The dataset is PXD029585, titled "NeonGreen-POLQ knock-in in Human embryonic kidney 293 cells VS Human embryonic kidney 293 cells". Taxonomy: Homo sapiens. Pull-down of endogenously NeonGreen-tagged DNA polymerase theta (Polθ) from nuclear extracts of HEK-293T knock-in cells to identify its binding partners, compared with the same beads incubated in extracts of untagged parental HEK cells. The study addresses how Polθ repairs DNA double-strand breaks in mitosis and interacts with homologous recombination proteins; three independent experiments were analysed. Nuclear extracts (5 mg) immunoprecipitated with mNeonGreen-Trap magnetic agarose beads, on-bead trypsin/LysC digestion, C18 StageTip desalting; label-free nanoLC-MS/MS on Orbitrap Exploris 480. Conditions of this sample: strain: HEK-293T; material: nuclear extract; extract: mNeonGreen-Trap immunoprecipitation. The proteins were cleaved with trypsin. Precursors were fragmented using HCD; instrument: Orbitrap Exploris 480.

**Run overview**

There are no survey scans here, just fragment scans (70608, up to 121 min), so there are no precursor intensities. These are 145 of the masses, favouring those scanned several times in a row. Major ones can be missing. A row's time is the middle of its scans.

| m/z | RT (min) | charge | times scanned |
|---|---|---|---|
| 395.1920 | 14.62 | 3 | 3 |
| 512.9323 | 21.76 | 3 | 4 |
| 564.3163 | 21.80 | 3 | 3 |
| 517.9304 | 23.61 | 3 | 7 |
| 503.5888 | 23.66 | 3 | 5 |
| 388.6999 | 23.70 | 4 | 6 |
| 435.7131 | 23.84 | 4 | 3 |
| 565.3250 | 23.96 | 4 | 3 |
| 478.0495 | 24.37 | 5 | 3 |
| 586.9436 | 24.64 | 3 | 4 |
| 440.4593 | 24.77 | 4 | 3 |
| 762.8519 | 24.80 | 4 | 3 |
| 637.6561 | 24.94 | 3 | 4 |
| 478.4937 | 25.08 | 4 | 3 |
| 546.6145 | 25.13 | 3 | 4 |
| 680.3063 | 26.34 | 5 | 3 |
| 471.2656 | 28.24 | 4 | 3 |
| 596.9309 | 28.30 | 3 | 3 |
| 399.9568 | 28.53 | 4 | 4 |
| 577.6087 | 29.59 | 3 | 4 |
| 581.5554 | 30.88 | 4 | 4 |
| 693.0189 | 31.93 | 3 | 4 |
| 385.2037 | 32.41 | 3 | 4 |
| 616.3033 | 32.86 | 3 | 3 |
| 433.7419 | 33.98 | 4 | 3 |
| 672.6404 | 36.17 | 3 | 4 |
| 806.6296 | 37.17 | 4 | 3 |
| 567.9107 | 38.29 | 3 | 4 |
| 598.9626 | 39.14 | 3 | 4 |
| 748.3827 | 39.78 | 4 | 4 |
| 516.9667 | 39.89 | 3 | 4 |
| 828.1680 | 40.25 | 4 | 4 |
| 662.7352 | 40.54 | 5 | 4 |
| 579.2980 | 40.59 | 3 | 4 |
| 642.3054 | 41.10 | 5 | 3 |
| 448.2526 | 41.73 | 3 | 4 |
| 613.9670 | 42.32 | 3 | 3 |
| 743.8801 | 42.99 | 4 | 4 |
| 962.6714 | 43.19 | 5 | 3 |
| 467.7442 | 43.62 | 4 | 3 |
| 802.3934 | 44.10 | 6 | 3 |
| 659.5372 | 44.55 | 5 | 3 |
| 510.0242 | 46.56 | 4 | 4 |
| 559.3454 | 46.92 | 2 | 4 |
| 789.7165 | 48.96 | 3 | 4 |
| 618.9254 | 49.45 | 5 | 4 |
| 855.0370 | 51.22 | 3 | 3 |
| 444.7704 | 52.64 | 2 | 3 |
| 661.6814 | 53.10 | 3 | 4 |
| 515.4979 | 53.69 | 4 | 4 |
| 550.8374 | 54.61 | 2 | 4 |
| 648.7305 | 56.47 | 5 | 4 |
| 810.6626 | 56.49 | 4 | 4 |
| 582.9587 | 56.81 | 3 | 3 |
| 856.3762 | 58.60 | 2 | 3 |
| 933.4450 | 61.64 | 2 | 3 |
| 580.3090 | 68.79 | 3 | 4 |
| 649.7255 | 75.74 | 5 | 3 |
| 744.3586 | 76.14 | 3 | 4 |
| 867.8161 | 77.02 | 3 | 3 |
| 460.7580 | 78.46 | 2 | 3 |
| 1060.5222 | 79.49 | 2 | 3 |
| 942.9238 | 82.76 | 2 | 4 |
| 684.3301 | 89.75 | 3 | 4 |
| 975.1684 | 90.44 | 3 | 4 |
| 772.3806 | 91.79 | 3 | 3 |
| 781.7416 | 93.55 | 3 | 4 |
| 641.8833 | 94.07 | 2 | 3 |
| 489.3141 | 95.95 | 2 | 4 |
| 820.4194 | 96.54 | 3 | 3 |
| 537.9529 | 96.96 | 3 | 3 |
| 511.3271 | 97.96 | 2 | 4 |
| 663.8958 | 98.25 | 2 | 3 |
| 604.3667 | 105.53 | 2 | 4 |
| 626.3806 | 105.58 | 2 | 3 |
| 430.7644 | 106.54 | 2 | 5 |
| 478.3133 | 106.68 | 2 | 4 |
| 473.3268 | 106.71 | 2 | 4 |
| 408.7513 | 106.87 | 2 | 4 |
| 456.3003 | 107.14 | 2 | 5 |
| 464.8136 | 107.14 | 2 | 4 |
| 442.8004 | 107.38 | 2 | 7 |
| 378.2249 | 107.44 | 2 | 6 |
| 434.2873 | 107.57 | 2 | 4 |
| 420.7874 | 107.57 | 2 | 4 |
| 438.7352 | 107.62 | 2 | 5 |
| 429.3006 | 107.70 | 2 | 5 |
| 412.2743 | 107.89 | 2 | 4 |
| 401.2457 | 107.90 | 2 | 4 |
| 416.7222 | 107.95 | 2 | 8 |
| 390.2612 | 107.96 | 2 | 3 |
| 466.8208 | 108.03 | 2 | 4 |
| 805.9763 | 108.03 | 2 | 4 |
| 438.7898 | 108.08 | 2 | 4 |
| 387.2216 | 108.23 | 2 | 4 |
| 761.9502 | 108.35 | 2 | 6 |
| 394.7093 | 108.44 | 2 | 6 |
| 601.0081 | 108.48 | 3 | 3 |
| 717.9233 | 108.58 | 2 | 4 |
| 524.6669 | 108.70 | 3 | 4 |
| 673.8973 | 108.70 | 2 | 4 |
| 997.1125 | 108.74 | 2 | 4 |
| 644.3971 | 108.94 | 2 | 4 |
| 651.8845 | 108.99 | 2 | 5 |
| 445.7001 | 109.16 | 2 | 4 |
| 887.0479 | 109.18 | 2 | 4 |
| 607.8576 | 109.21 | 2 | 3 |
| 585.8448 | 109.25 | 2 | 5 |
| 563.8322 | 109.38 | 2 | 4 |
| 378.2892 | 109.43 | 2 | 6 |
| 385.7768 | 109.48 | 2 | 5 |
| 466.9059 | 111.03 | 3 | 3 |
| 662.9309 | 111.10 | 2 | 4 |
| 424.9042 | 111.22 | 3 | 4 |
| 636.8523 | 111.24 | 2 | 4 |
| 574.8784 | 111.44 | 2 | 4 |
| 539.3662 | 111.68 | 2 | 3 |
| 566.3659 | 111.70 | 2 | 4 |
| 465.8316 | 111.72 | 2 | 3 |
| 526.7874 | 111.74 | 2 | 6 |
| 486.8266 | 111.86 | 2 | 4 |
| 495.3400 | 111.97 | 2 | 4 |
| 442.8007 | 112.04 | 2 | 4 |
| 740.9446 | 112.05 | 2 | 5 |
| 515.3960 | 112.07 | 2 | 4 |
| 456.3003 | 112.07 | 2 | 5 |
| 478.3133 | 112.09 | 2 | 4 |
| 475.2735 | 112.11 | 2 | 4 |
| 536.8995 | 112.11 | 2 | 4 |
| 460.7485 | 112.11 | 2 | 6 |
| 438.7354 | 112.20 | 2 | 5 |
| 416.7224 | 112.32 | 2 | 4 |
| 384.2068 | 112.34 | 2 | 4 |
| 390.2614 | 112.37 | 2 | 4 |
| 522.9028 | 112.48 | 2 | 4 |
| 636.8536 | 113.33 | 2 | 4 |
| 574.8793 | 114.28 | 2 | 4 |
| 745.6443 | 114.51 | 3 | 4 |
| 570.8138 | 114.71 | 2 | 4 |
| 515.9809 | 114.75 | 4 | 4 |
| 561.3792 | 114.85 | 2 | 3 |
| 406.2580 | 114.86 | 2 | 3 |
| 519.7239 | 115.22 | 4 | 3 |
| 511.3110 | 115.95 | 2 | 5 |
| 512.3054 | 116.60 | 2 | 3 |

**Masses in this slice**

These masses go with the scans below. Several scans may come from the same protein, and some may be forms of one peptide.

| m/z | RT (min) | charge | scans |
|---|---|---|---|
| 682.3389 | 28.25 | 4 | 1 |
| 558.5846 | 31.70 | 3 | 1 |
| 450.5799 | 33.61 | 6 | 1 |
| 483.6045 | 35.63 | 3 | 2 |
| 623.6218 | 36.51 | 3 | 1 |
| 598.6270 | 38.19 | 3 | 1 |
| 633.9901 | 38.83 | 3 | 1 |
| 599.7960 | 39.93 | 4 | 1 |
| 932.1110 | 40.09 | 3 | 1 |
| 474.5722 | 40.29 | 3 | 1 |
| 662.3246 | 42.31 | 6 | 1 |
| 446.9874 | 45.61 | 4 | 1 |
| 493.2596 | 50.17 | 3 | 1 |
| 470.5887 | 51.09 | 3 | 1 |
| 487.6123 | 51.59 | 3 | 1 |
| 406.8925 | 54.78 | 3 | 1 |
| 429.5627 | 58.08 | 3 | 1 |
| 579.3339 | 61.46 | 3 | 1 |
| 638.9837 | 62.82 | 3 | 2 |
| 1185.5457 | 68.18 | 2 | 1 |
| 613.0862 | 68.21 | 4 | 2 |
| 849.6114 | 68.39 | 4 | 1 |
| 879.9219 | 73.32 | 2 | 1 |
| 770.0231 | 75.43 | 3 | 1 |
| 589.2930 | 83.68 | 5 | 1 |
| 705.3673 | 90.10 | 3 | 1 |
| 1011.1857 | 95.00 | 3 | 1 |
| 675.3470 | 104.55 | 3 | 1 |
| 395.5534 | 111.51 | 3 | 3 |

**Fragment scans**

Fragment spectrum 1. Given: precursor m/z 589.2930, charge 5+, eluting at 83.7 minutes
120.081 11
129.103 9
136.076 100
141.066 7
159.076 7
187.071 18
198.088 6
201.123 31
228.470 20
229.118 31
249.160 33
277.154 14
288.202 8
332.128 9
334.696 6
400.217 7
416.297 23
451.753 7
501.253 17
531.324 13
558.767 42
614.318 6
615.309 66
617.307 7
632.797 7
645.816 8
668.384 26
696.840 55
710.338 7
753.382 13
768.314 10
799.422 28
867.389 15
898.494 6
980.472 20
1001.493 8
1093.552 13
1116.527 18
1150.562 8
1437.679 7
ID: VEESGEHVILGTGELYLDCVMHDLRK
ID confidence: 0.99
Protein: 116 kDa U5 small nuclear ribonucleoprotein component (EFTUD2, Q15029)
Ions assigned:
ion	m/z
Imm-Y	136.076
y10++	615.309
y11++	696.840
y9++	558.767
int LY-CO	249.160
b2+	229.118
a2+	201.123
y6+	799.422
y5+	668.384
y3+	416.297
b9+	980.472
y9+	1116.527
int GE	187.071
y8++	501.253
b8+	867.389
int LY	277.154
b10+	1093.552
y4+	531.324
y12++	753.382
b7+	768.314
y1-H2O+	129.103
int LDC	332.128
b11+	1150.562
y8+	1001.493
b13-H2O++	645.816
y16+++	617.307
b14+	1437.679
int GT	159.076
b14-H2O++	710.338
y6++	400.217
int GT-H2O	141.066
y7+	898.494
y5++	334.696

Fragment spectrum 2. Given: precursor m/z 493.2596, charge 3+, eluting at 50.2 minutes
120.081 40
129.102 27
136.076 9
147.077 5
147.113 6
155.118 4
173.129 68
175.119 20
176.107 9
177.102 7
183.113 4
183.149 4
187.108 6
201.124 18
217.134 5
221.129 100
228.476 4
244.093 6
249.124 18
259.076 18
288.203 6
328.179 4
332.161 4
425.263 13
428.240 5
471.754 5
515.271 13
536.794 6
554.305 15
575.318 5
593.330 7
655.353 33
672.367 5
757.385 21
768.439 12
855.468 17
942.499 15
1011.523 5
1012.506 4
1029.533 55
ID: TFTVSSSLTEHIR
ID confidence: 0.99
Protein: Zinc finger protein 778 (ZNF778, Q96MU6)
Ions assigned:
ion	m/z
a2+	221.129
int TV-CO	173.129
y9+	1029.533
Imm-F	120.081
y5+	655.353
y1+	175.119
b2+	249.124
int TV	201.124
y7+	855.468
y8+	942.499
y4+	554.305
y9++	515.271
y3+	425.263
y6+	768.439
y2+	288.203
int VS	187.108
y7++	428.240
y8++	471.754
y9-H2O+	1011.523
b3-H2O+	332.161
y9-NH3+	1012.506
int TV-H2O	183.113
y5++	328.179

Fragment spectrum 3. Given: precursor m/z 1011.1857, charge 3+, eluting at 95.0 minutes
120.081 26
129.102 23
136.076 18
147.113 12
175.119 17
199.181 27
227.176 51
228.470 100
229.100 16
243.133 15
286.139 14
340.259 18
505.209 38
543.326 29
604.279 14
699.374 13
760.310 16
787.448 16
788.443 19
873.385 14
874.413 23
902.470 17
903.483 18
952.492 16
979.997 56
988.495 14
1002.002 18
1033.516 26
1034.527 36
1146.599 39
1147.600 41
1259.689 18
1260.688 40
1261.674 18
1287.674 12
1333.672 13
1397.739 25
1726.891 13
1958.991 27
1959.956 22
ID: LLLEPMFEVPNSDIVCVEVDKEVVEGK at M+1
ID confidence: 0.90
Protein: ATP-dependent clpX-like chaperone, mitochondrial (CLPX, O76031)
Ions assigned:
ion	m/z
y18++	979.997
b2+	227.176
int EPMF	505.209
a2+	199.181
y18+	1958.991
Imm-F	120.081
y1-H2O+	129.102
y7+	788.443
y8+	903.483
b3+	340.259
int PMFEV	604.279
int VEG	286.139
y12+	1333.672
y1+	147.113

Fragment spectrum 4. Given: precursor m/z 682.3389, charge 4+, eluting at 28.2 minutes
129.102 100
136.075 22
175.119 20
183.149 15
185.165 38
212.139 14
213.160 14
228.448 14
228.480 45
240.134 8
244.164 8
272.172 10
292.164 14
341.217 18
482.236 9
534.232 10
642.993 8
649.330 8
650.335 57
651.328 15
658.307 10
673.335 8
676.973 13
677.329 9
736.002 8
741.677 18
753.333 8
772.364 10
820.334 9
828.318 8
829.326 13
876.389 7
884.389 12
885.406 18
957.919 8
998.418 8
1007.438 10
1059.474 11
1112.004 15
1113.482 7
ID: VIYKPIVEKENNCHSAENNSNAPR
ID confidence: 0.90
Protein: N-acetyltransferase ESCO2 (ESCO2, Q56NI9)
Ions assigned:
ion	m/z
a2+	185.165
Imm-Y	136.075
y1+	175.119
y20+++	741.677
y20++	1112.004
b2+	213.160
y8-NH3+	884.389
y10+	1059.474
y2+	272.172
y7+	772.364
y15-NH3++	820.334
y18-NH3++	998.418

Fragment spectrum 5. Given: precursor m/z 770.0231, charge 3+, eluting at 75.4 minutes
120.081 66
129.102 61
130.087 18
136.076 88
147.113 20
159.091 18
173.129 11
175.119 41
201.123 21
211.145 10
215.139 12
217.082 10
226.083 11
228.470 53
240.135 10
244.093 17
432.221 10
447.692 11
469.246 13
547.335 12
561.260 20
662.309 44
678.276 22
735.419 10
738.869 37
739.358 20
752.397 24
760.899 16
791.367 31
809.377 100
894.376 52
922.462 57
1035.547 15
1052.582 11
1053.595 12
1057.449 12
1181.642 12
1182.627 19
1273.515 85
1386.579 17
ID: RYDQDLCYTDILFTEQER
ID confidence: 0.99
Protein: 116 kDa U5 small nuclear ribonucleoprotein component (EFTUD2, Q15029)
Ions assigned:
ion	m/z
y6+	809.377
Imm-Y	136.076
b10+	1273.515
Imm-F	120.081
y7+	922.462
b7+	894.376
y5+	662.309
y1+	175.119
b6+	791.367
y4+	561.260
int DQ	244.093
y8+	1035.547
b8+	1057.449
b7++	447.692
int TD	217.082
y3+	432.221

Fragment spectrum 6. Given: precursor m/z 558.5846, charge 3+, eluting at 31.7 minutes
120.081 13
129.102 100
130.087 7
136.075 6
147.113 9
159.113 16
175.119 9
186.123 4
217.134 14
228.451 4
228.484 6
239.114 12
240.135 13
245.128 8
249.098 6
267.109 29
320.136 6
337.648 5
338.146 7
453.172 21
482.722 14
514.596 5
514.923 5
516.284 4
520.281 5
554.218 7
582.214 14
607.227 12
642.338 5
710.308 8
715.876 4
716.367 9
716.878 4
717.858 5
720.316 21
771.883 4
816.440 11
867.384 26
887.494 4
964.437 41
ID: WCHHRFPCCRGSGK
ID confidence: 0.90
Protein: POTE ankyrin domain family member B3 (POTEB3, A0JP26) (or a close relative)
Ions assigned:
ion	m/z
y1-H2O+	129.102
b7+	964.437
b6+	867.384
b5+	720.316
b7++	482.722
Imm-F	120.081
y1+	147.113
y7+	710.308
y1-NH3+	130.087
y2-H2O+	186.123

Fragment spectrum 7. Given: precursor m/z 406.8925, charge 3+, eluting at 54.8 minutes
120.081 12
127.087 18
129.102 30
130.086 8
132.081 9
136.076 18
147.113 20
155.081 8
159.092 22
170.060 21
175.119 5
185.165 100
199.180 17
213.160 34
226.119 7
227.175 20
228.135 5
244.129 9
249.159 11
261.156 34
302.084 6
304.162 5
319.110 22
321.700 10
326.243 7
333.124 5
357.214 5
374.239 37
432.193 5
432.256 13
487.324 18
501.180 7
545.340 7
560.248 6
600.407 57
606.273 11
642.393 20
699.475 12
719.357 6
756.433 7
ID: WYLNPLERK
ID confidence: 0.99
Protein: N-acetyltransferase ESCO2 (ESCO2, Q56NI9)
Ions assigned:
ion	m/z
y1-H2O+	129.102
Imm-W	159.092
y1+	147.113
y5+	642.393
Imm-Y	136.076
y3+	432.256
y5++	321.700
y1-NH3+	130.086
y6+	756.433
y4+	545.340
b4-NH3+	560.248

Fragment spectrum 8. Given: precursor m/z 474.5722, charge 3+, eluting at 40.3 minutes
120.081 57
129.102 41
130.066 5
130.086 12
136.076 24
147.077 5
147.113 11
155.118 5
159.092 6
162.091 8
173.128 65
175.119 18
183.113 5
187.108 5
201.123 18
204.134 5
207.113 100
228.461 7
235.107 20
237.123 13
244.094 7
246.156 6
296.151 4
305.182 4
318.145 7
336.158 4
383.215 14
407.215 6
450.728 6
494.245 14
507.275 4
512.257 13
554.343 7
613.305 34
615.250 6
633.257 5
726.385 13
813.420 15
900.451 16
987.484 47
ID: SFTVSSSLTEHAR
ID confidence: 0.99
Protein: Zinc finger protein 778 (ZNF778, Q96MU6)
Ions assigned:
ion	m/z
a2+	207.113
int TV-CO	173.128
Imm-F	120.081
y9+	987.484
y5+	613.305
b2+	235.107
int TV	201.123
y1+	175.119
y8+	900.451
y7+	813.420
y3+	383.215
y9++	494.245
y4+	512.257
y6+	726.385
b3-H2O+	318.145
y2+	246.156
y7++	407.215
y8++	450.728
int VS	187.108
int TV-H2O	183.113
b3+	336.158

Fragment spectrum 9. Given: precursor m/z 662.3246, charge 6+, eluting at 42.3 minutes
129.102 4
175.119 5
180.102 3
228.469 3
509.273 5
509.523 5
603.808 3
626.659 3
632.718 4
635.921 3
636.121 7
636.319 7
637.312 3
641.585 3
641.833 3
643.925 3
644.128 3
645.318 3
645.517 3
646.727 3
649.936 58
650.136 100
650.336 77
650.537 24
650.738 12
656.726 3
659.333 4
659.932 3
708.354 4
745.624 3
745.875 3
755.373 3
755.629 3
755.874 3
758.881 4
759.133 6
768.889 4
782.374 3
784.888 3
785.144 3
ID: SEHLSVRPQTALEENETQKEVPQDQHLEAPADQSK
ID confidence: 0.60
Protein: Small ribosomal subunit protein mS23 (MRPS23, Q9Y3D9), if the peptide is right
Ions assigned:
ion	m/z
y1-H2O+	129.102
p-H2O^6	659.333
y6+	645.318
y14++	782.374
b11++	603.808

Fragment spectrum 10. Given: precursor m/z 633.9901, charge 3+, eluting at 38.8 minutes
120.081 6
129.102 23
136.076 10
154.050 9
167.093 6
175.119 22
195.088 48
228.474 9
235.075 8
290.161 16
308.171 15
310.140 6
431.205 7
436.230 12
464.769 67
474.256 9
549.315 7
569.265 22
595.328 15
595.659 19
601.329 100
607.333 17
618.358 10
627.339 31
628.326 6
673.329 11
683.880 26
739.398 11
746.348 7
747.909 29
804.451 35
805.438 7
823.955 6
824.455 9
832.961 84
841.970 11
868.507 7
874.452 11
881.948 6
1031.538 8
ID: no confident match

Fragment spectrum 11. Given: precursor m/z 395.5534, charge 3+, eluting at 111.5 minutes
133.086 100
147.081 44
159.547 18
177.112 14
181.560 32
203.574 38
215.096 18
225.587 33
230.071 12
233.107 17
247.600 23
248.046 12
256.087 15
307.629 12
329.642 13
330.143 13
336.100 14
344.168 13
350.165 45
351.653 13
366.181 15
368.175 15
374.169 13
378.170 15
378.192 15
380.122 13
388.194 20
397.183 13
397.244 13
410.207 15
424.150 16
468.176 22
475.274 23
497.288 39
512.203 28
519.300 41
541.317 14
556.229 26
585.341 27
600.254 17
ID: not identified

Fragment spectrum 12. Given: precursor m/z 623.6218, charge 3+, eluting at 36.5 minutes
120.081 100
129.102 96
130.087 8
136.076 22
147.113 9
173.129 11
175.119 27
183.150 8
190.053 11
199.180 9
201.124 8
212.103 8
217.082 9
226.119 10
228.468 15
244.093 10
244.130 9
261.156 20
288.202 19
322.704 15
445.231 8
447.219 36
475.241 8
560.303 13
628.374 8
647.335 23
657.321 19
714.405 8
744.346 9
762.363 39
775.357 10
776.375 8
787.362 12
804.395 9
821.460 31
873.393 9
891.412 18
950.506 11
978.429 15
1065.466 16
ID: VDKNEAFSSEDSLGENK
ID confidence: 0.99
Protein: N-acetyltransferase ESCO2 (ESCO2, Q56NI9)
Ions assigned:
ion	m/z
Imm-F	120.081
y1-H2O+	129.102
y7+	762.363
y4+	447.219
y6+	647.335
y2+	261.156
b6+	657.321
b8+	891.412
y10+	1065.466
y9+	978.429
y5+	560.303
b7-NH3+	787.362
int SL-CO	173.129
int NE	244.093
y2-NH3+	244.130
y1+	147.113
y7-H2O+	744.346
b7+	804.395
int SE	217.082
int SL	201.124
y1-NH3+	130.087

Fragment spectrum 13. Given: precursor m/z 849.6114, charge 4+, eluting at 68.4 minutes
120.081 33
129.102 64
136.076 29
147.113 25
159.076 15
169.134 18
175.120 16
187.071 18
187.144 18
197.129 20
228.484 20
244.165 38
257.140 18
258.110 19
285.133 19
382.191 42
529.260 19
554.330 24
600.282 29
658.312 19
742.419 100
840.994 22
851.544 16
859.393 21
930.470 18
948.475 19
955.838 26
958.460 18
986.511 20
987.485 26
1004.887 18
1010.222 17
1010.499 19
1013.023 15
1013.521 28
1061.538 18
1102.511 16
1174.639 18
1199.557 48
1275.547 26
ID: IEHTYTGGVDSDLGEAMSDCDPDGPLMCHTTK
ID confidence: 0.90
Protein: 116 kDa U5 small nuclear ribonucleoprotein component (EFTUD2, Q15029)
Ions assigned:
ion	m/z
y1-H2O+	129.102
y11+	1199.557
Imm-Y	136.076
y11++	600.282
y9+	987.485
b12+	1275.547
y1+	147.113
b8+	859.393
int GEA	258.110
b9+	958.460
y8+	930.470
y10+	1102.511

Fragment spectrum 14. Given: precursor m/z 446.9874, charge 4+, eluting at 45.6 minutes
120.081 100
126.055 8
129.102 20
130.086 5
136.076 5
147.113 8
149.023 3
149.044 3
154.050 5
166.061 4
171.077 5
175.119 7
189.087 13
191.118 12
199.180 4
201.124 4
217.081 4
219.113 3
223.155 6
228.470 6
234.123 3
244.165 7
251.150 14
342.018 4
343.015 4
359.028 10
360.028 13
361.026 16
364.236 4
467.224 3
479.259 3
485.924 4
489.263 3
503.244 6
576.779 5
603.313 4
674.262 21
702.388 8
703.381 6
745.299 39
ID: SELHLLDFQGKQQNK
ID confidence: 0.99
Protein: Probable U3 small nucleolar RNA-associated protein 11 (UTP11, Q9Y3A2)
Ions assigned:
ion	m/z
Imm-F	120.081
y1-H2O+	129.102
a2+	189.087
y6+	702.388
y1+	147.113
y1-NH3+	130.086
y10++	603.313
y12+++	485.924
int LHL	364.236
b2+	217.081
y8++	489.263
int HLLD	479.259
b4+	467.224

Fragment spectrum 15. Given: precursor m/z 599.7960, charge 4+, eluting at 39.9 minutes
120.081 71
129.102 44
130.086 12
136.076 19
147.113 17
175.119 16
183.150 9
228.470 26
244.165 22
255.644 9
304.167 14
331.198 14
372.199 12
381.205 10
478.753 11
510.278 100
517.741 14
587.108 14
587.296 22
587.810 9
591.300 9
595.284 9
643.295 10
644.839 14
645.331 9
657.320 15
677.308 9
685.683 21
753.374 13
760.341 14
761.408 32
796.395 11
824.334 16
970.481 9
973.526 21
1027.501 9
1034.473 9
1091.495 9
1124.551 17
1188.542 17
ID: VDKNEAFSSEDSLGENKTISPK at M+1
ID confidence: 0.90
Protein: N-acetyltransferase ESCO2 (ESCO2, Q56NI9)
Ions assigned:
ion	m/z
Imm-F	120.081
y1-H2O+	129.102
y2+	244.165
y9+	973.526
y1+	147.113
b6+	657.320
y12++	644.839
y3+	331.198
y1-NH3+	130.086
y15++	796.395
y9-NH3++	478.753
p-NH3++++	595.284

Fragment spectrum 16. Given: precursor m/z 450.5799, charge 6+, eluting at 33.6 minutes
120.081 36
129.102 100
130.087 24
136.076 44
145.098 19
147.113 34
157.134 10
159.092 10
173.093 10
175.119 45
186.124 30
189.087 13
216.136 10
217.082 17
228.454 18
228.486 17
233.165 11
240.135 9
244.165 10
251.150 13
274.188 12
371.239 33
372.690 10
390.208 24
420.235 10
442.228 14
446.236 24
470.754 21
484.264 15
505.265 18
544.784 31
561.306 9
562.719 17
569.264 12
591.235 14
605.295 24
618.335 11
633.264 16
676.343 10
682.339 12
ID: unassigned

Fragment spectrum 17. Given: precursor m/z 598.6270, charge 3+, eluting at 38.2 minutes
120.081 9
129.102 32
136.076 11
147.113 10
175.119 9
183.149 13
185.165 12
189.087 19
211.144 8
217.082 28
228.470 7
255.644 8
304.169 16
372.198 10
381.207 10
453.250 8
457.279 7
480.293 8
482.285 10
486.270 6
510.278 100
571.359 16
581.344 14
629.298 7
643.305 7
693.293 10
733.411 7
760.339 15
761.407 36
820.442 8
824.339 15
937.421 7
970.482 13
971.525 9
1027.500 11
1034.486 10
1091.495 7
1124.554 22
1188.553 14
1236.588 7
ID: SEVIEDSDVETVSEKK
ID confidence: 0.90
Protein: N-acetyltransferase ESCO2 (ESCO2, Q56NI9)
Ions assigned:
ion	m/z
y1-H2O+	129.102
b2+	217.082
a2+	189.087
b7+	760.339
y1+	147.113
y7+	820.442
y11+	1236.588

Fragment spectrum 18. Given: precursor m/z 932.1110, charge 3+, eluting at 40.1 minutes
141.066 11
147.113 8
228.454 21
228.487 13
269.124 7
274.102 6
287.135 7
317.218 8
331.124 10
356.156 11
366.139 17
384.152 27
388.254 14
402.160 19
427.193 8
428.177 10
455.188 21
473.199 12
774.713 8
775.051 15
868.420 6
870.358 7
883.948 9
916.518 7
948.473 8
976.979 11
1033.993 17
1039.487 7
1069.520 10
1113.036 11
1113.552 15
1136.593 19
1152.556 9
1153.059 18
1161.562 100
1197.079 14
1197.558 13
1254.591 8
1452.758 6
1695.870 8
ID: AGGTDAPSANGEAGGESTKGYTAEQVAAVK
ID confidence: 0.99
Protein: DnaJ homolog subfamily B member 12 (DNAJB12, Q9NXW2)
Ions assigned:
ion	m/z
y24++	1161.562
b5-H2O+	384.152
b6-H2O+	455.188
b5+	402.160
y11+	1136.593
y24-NH3++	1153.059
y21++	1033.993
y4+	388.254
y25++	1197.079
b6+	473.199
y23++	1113.036
y20++	976.979
y22++	1069.520
int GGTD	331.124
y18++	883.948
y24-H2O++	1152.556
int PSANG	427.193
y26++	1254.591
y1+	147.113
y19++	948.473
y3+	317.218
b4-H2O+	269.124
b4+	287.135
y9+	916.518
int GTD	274.102
y14+	1452.758

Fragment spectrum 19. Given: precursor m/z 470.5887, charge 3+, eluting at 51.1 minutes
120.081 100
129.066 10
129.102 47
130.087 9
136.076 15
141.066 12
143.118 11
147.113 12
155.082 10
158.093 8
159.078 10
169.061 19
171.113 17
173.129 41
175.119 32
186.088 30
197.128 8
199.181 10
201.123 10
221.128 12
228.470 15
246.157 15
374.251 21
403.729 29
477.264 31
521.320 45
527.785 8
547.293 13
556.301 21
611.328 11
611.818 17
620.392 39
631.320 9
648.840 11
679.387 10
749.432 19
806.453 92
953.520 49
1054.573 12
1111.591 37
ID: IGQGTFGEVFKAR
ID confidence: 0.99
Protein: Cyclin-dependent kinase 9 (CDK9, P50750)
Ions assigned:
ion	m/z
Imm-F	120.081
y7+	806.453
y8+	953.520
y4+	521.320
y5+	620.392
y10+	1111.591
y1+	175.119
y8++	477.264
int GQ	186.088
y7++	403.729
y3+	374.251
y10++	556.301
y6+	749.432
y11-NH3++	611.818
b2+	171.113
y2+	246.157
y10-H2O++	547.293
y9+	1054.573
int GT-H2O	141.066
y12++	648.840
a2+	143.118
y11-H2O++	611.328
int GT	159.078
y1-NH3+	158.093
y9++	527.785

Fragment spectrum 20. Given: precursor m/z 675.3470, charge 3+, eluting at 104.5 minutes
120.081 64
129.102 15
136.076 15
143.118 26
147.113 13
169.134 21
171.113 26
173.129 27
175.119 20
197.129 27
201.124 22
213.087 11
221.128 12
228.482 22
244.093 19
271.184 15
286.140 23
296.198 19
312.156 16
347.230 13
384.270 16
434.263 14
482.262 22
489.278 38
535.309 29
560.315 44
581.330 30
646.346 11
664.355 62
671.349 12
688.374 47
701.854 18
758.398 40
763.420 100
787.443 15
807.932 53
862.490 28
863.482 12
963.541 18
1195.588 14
ID: VADPVVTFCETVVETSSLK
ID confidence: 0.99
Protein: 116 kDa U5 small nuclear ribonucleoprotein component (EFTUD2, Q15029)
Ions assigned:
ion	m/z
y7+	763.420
Imm-F	120.081
y6+	664.355
b6+	581.330
y5+	535.309
y8+	862.490
int PV	197.129
int VT-CO	173.129
b2+	171.113
a2+	143.118
b3+	286.140
int VT	201.124
b5+	482.262
int PV-CO	169.134
int PVV	296.198
y9+	963.541
int DPV	312.156
y1-H2O+	129.102
y11+	1195.588
y4+	434.263
y3+	347.230
y1+	147.113
y6-H2O+	646.346
int DP	213.087

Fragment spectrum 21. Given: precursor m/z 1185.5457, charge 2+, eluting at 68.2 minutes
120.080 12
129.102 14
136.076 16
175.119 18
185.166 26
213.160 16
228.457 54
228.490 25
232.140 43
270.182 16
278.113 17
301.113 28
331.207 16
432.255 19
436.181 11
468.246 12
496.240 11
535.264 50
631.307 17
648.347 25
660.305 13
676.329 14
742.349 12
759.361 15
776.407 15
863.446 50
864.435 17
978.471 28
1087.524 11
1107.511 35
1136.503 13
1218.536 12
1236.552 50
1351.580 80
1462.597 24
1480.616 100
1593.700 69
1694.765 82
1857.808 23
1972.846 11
ID: VLGENYTLEDEEDSQICTVGR
ID confidence: 0.99
Protein: 116 kDa U5 small nuclear ribonucleoprotein component (EFTUD2, Q15029)
Ions assigned:
ion	m/z
y13+	1480.616
y15+	1694.765
y12+	1351.580
y14+	1593.700
y8+	863.446
y11+	1236.552
y5+	535.264
y2+	232.140
y10+	1107.511
y9+	978.471
int GEN	301.113
a2+	185.166
y6+	648.347
y13-H2O+	1462.597
y16+	1857.808
y4+	432.255
y1+	175.119
int NY	278.113
b2+	213.160
Imm-Y	136.076
y3+	331.207
b3+	270.182
y7+	776.407
b7-H2O+	759.361
b6+	676.329
y11-H2O+	1218.536
b5-NH3+	496.240

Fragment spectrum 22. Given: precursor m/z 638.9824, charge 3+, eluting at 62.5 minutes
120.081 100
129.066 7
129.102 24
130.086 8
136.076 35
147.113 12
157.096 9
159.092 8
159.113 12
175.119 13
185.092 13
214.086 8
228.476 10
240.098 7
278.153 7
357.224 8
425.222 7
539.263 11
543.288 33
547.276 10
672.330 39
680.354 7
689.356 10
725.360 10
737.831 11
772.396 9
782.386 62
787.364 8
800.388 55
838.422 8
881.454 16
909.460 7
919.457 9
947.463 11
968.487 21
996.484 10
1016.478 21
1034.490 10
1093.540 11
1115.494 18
ID: RSLGEEQFSVGSVNFMK
ID confidence: 0.99
Protein: N-acetyltransferase ESCO2 (ESCO2, Q56NI9)
Ions assigned:
ion	m/z
Imm-F	120.081
y7+	782.386
b7+	800.388
b6+	672.330
b5+	543.288
y1-H2O+	129.102
y9+	968.487
b9-H2O+	1016.478
y8+	881.454
y1+	147.113
y4+	539.263
b8+	947.463
b9+	1034.490
y6+	725.360
a8+	919.457
int VG	157.096
a7+	772.396
b3+	357.224
y1-NH3+	130.086
y3+	425.222
y2+	278.153

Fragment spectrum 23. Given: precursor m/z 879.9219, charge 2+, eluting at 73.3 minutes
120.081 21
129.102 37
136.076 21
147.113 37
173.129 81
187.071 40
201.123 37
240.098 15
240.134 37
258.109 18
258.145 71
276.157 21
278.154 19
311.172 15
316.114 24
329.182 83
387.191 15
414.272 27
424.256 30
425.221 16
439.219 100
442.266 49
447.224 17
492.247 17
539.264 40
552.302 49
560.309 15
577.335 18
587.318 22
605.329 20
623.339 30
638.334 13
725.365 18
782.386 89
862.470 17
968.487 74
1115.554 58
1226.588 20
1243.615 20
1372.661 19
Relative to scan 22, this peptide measures about 156.10 Da lighter. The peaks in common include scan 22's y1+, y2+, y3+, y4+, y6+, y7+ and y9+. Shifted by that mass: scan 22's b3+ to 201.123 (b2+ here), b5+ to 387.191 (b4+ here).
ID: SLGEEQFSVGSVNFMK
ID confidence: 0.99
Protein: N-acetyltransferase ESCO2 (ESCO2, Q56NI9)
Ions assigned:
ion	m/z
y7+	782.386
a2+	173.129
y9+	968.487
b3+	258.145
y10+	1115.554
int GE	187.071
y4+	539.264
b3-H2O+	240.134
b2+	201.123
y1+	147.113
y1-H2O+	129.102
int GEE	316.114
Imm-F	120.081
y11-NH3+	1226.588
y11+	1243.615
y2+	278.154
y12+	1372.661
int EQ	258.109
y6+	725.365
y3+	425.221
b4+	387.191
int EQ-H2O	240.098
y5+	638.334

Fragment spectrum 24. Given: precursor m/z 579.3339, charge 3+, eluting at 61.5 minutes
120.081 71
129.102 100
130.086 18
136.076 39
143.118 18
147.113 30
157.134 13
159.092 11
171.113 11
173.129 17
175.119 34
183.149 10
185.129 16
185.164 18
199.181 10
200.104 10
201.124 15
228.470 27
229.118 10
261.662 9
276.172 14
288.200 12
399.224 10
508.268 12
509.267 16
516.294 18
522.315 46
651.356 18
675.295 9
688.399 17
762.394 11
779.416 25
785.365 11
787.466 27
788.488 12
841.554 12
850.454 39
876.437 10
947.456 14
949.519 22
ID: FKILDAVVAQEPLHR
ID confidence: 0.99
Protein: 116 kDa U5 small nuclear ribonucleoprotein component (EFTUD2, Q15029)
Ions assigned:
ion	m/z
Imm-F	120.081
y4+	522.315
y7+	850.454
y1+	175.119
b7+	787.466
y6+	779.416
y8+	949.519
int AV-CO	143.118
y5+	651.356
b6+	688.399
int LD-CO	201.124
b2+	276.172
y6-NH3+	762.394
int AV	171.113
int AQ	200.104
int LDAV	399.224
int LD	229.118
y4++	261.662

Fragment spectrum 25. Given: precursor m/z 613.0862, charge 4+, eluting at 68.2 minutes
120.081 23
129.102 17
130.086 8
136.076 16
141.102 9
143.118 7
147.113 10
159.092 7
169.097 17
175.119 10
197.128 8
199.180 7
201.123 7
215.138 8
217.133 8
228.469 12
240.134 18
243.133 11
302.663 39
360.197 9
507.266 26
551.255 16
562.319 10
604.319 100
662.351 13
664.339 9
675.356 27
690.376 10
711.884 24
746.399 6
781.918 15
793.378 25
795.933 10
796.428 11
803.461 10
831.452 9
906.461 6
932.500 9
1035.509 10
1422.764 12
ID: LEFLHKTPVEEVPAAIAPFQGR
ID confidence: 0.90
Protein: Splicing factor 3B subunit 3 (SF3B3, Q15393)
Ions assigned:
ion	m/z
y5+	604.319
y5++	302.663
y6+	675.356
y4+	507.266
b12++	711.884
Imm-F	120.081
int PAA	240.134
int PA	169.097
y15-H2O++	781.918
b11++	662.351
b12+	1422.764
b14++ isotope	796.428
b2+	243.133
b14++	795.933
y1+	175.119
y3+	360.197
b15++	831.452
int PA-CO	141.102
int PV	197.128
a2+	215.138

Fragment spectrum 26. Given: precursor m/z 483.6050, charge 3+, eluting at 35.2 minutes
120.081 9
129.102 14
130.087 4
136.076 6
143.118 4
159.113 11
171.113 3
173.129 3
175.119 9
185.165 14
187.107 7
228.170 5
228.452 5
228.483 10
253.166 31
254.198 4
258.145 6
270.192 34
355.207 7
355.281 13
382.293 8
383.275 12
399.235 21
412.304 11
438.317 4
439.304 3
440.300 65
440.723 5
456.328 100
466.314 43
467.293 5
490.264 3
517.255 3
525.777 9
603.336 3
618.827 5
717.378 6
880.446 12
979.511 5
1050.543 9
ID: VLSVAVYNHYKR
ID confidence: 0.99
Protein: ATP-dependent clpX-like chaperone, mitochondrial (CLPX, O76031)
Ions assigned:
ion	m/z
a2+	185.165
y6+	880.446
y8++	525.777
y8+	1050.543
y1+	175.119
Imm-Y	136.076
y5+	717.378
y7+	979.511
y10++	618.827
y6++	440.723
y7++	490.264
y4+	603.336

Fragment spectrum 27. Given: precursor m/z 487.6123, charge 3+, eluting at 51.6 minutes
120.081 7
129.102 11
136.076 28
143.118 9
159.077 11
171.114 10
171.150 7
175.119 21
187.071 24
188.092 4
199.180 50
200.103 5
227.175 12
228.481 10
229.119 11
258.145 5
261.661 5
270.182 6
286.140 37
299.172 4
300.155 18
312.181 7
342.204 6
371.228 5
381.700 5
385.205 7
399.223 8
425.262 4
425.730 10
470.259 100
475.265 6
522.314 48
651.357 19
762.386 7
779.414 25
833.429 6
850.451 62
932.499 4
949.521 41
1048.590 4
Relative to scan 24, this peptide measures about 275.16 Da lighter. Recurring here: that scan's y1+, y4+, y4++, y5+, y6+, y7+ and y8+.
ID: ILDAVVAQEPLHR
ID confidence: 0.99
Protein: 116 kDa U5 small nuclear ribonucleoprotein component (EFTUD2, Q15029)
Ions assigned:
ion	m/z
y7+	850.451
a2+	199.180
y4+	522.314
y8+	949.521
int DAV	286.140
y6+	779.414
int DA	187.071
y1+	175.119
y5+	651.357
int LDA	300.155
b2+	227.175
int LD	229.119
int DA-CO	159.077
y7++	425.730
int AV	171.114
int AV-CO	143.118
int LDAV	399.223
int DAVV	385.205
y2+	312.181
y6-NH3+	762.386
int AVV	270.182
b3+	342.204
y8++	475.265
y7-NH3+	833.429
int AQ	200.103
y4++	261.661
y6-NH3++	381.700
y3+	425.262
y8-NH3+	932.499
y9+	1048.590
int VAQ	299.172

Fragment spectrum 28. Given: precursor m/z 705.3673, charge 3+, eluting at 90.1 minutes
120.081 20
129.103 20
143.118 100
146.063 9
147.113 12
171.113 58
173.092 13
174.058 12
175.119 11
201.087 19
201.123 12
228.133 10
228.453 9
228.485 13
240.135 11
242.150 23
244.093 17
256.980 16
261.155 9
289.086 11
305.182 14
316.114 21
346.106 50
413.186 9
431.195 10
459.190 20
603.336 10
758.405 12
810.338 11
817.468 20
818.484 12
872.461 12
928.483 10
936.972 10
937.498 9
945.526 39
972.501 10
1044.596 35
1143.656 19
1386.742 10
ID: GLAEDIENEVVQITWNRK
ID confidence: 0.99
Protein: 116 kDa U5 small nuclear ribonucleoprotein component (EFTUD2, Q15029)
Ions assigned:
ion	m/z
a2+	143.118
b2+	171.113
y7+	945.526
y8+	1044.596
b3+	242.150
int AED	316.114
y1-H2O+	129.103
y6+	817.468
y9+	1143.656
int AE	201.087
int EN	244.093
int AE-CO	173.092
y14++	872.461
y1+	147.113
y12++	758.405
y11+	1386.742
y4+	603.336
y15++	936.972
y16++	972.501
int VQ	228.133

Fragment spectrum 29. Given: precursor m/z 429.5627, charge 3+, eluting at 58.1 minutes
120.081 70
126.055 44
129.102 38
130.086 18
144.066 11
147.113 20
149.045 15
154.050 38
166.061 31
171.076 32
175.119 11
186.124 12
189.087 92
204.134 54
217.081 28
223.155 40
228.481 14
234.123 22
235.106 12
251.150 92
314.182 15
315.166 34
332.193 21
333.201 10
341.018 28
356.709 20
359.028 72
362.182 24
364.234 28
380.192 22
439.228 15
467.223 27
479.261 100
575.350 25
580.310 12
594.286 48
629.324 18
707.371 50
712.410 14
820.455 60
Against scan 14, this peptide measures about 498.25 Da lighter. Recurring here: scan 14's b2+, b4+ and y1+. Moved by the same mass: that scan's y6+ to 204.134 (y2+ here).
ID: SELHLLDFQGK
ID confidence: 0.99
Protein: Probable U3 small nucleolar RNA-associated protein 11 (UTP11, Q9Y3A2)
Ions assigned:
ion	m/z
y4+	479.261
int LH	251.150
a2+	189.087
Imm-F	120.081
y7+	820.455
y2+	204.134
y6+	707.371
y5+	594.286
int LH-CO	223.155
y1-H2O+	129.102
y3-NH3+	315.166
b2+	217.081
int LHL	364.234
b4+	467.223
int ELH-H2O	362.182
int ELH	380.192
y3+	332.193
y1+	147.113
y1-NH3+	130.086
y3-H2O+	314.182
a4+	439.228
b5+	580.310
y2-H2O+	186.124

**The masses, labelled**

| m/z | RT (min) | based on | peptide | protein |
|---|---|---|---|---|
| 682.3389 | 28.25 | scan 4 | VIYKPIVEKENNCHSAENNSNAPR | ESCO2 |
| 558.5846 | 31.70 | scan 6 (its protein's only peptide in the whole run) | WCHHRFPCCRGSGK | POTEB3 (or a close relative) (rests on one peptide) |
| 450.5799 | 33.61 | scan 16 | not assigned | - |
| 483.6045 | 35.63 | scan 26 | VLSVAVYNHYKR | CLPX |
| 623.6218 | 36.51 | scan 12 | VDKNEAFSSEDSLGENK | ESCO2 |
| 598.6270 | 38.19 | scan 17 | SEVIEDSDVETVSEKK | ESCO2 |
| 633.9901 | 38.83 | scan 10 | not assigned | - |
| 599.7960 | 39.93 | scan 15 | VDKNEAFSSEDSLGENKTISPK at M+1 | ESCO2 |
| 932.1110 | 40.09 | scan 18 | AGGTDAPSANGEAGGESTKGYTAEQVAAVK | DNAJB12 |
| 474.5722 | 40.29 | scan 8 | SFTVSSSLTEHAR | ZNF778 |
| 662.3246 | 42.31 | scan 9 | SEHLSVRPQTALEENETQKEVPQDQHLEAPADQSK (uncertain) | MRPS23, if the peptide is right |
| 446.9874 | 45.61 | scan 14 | SELHLLDFQGKQQNK | UTP11 |
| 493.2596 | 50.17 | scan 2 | TFTVSSSLTEHIR | ZNF778 |
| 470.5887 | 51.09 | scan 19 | IGQGTFGEVFKAR | CDK9 |
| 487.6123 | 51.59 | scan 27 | ILDAVVAQEPLHR | EFTUD2 |
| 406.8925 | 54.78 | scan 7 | WYLNPLERK | ESCO2 |
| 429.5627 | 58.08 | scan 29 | SELHLLDFQGK | UTP11 |
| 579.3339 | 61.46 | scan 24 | FKILDAVVAQEPLHR | EFTUD2 |
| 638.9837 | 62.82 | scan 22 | RSLGEEQFSVGSVNFMK | ESCO2 |
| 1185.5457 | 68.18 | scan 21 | VLGENYTLEDEEDSQICTVGR | EFTUD2 |
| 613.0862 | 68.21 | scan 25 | LEFLHKTPVEEVPAAIAPFQGR | SF3B3 |
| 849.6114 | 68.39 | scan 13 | IEHTYTGGVDSDLGEAMSDCDPDGPLMCHTTK | EFTUD2 |
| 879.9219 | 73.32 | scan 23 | SLGEEQFSVGSVNFMK | ESCO2 |
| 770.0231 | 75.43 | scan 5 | RYDQDLCYTDILFTEQER | EFTUD2 |
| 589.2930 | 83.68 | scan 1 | VEESGEHVILGTGELYLDCVMHDLRK | EFTUD2 |
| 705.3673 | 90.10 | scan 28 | GLAEDIENEVVQITWNRK | EFTUD2 |
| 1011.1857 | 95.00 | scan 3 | LLLEPMFEVPNSDIVCVEVDKEVVEGK at M+1 | CLPX |
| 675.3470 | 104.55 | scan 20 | VADPVVTFCETVVETSSLK | EFTUD2 |
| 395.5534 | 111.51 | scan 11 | not assigned | - |

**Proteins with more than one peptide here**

- Scans 1, 5, 13, 20, 21, 24, 27 and 28: 8 peptides of 116 kDa U5 small nuclear ribonucleoprotein component (EFTUD2, Q15029). These scans cover residues 160-177, 449-480, 509-529, 621-646, 655-673, 695-712 and 789-803 of its 972 residues.
- Scans 2 and 8: 2 peptides of Zinc finger protein 778 (ZNF778, Q96MU6). These scans cover residues 457-469 and 569-581 of its 729 residues.
- Scans 3 and 26: 2 peptides of ATP-dependent clpX-like chaperone, mitochondrial (CLPX, O76031). These scans cover residues 189-200 and 571-597 of its 633 residues.
- Scans 4, 7, 12, 15, 17, 22 and 23: 7 peptides of N-acetyltransferase ESCO2 (ESCO2, Q56NI9). These scans cover residues 92-100, 170-193, 238-253, 301-322 and 338-354 of its 601 residues.
- Scans 14 and 29: 2 peptides of Probable U3 small nucleolar RNA-associated protein 11 (UTP11, Q9Y3A2). These scans cover residues 121-135 of its 253 residues.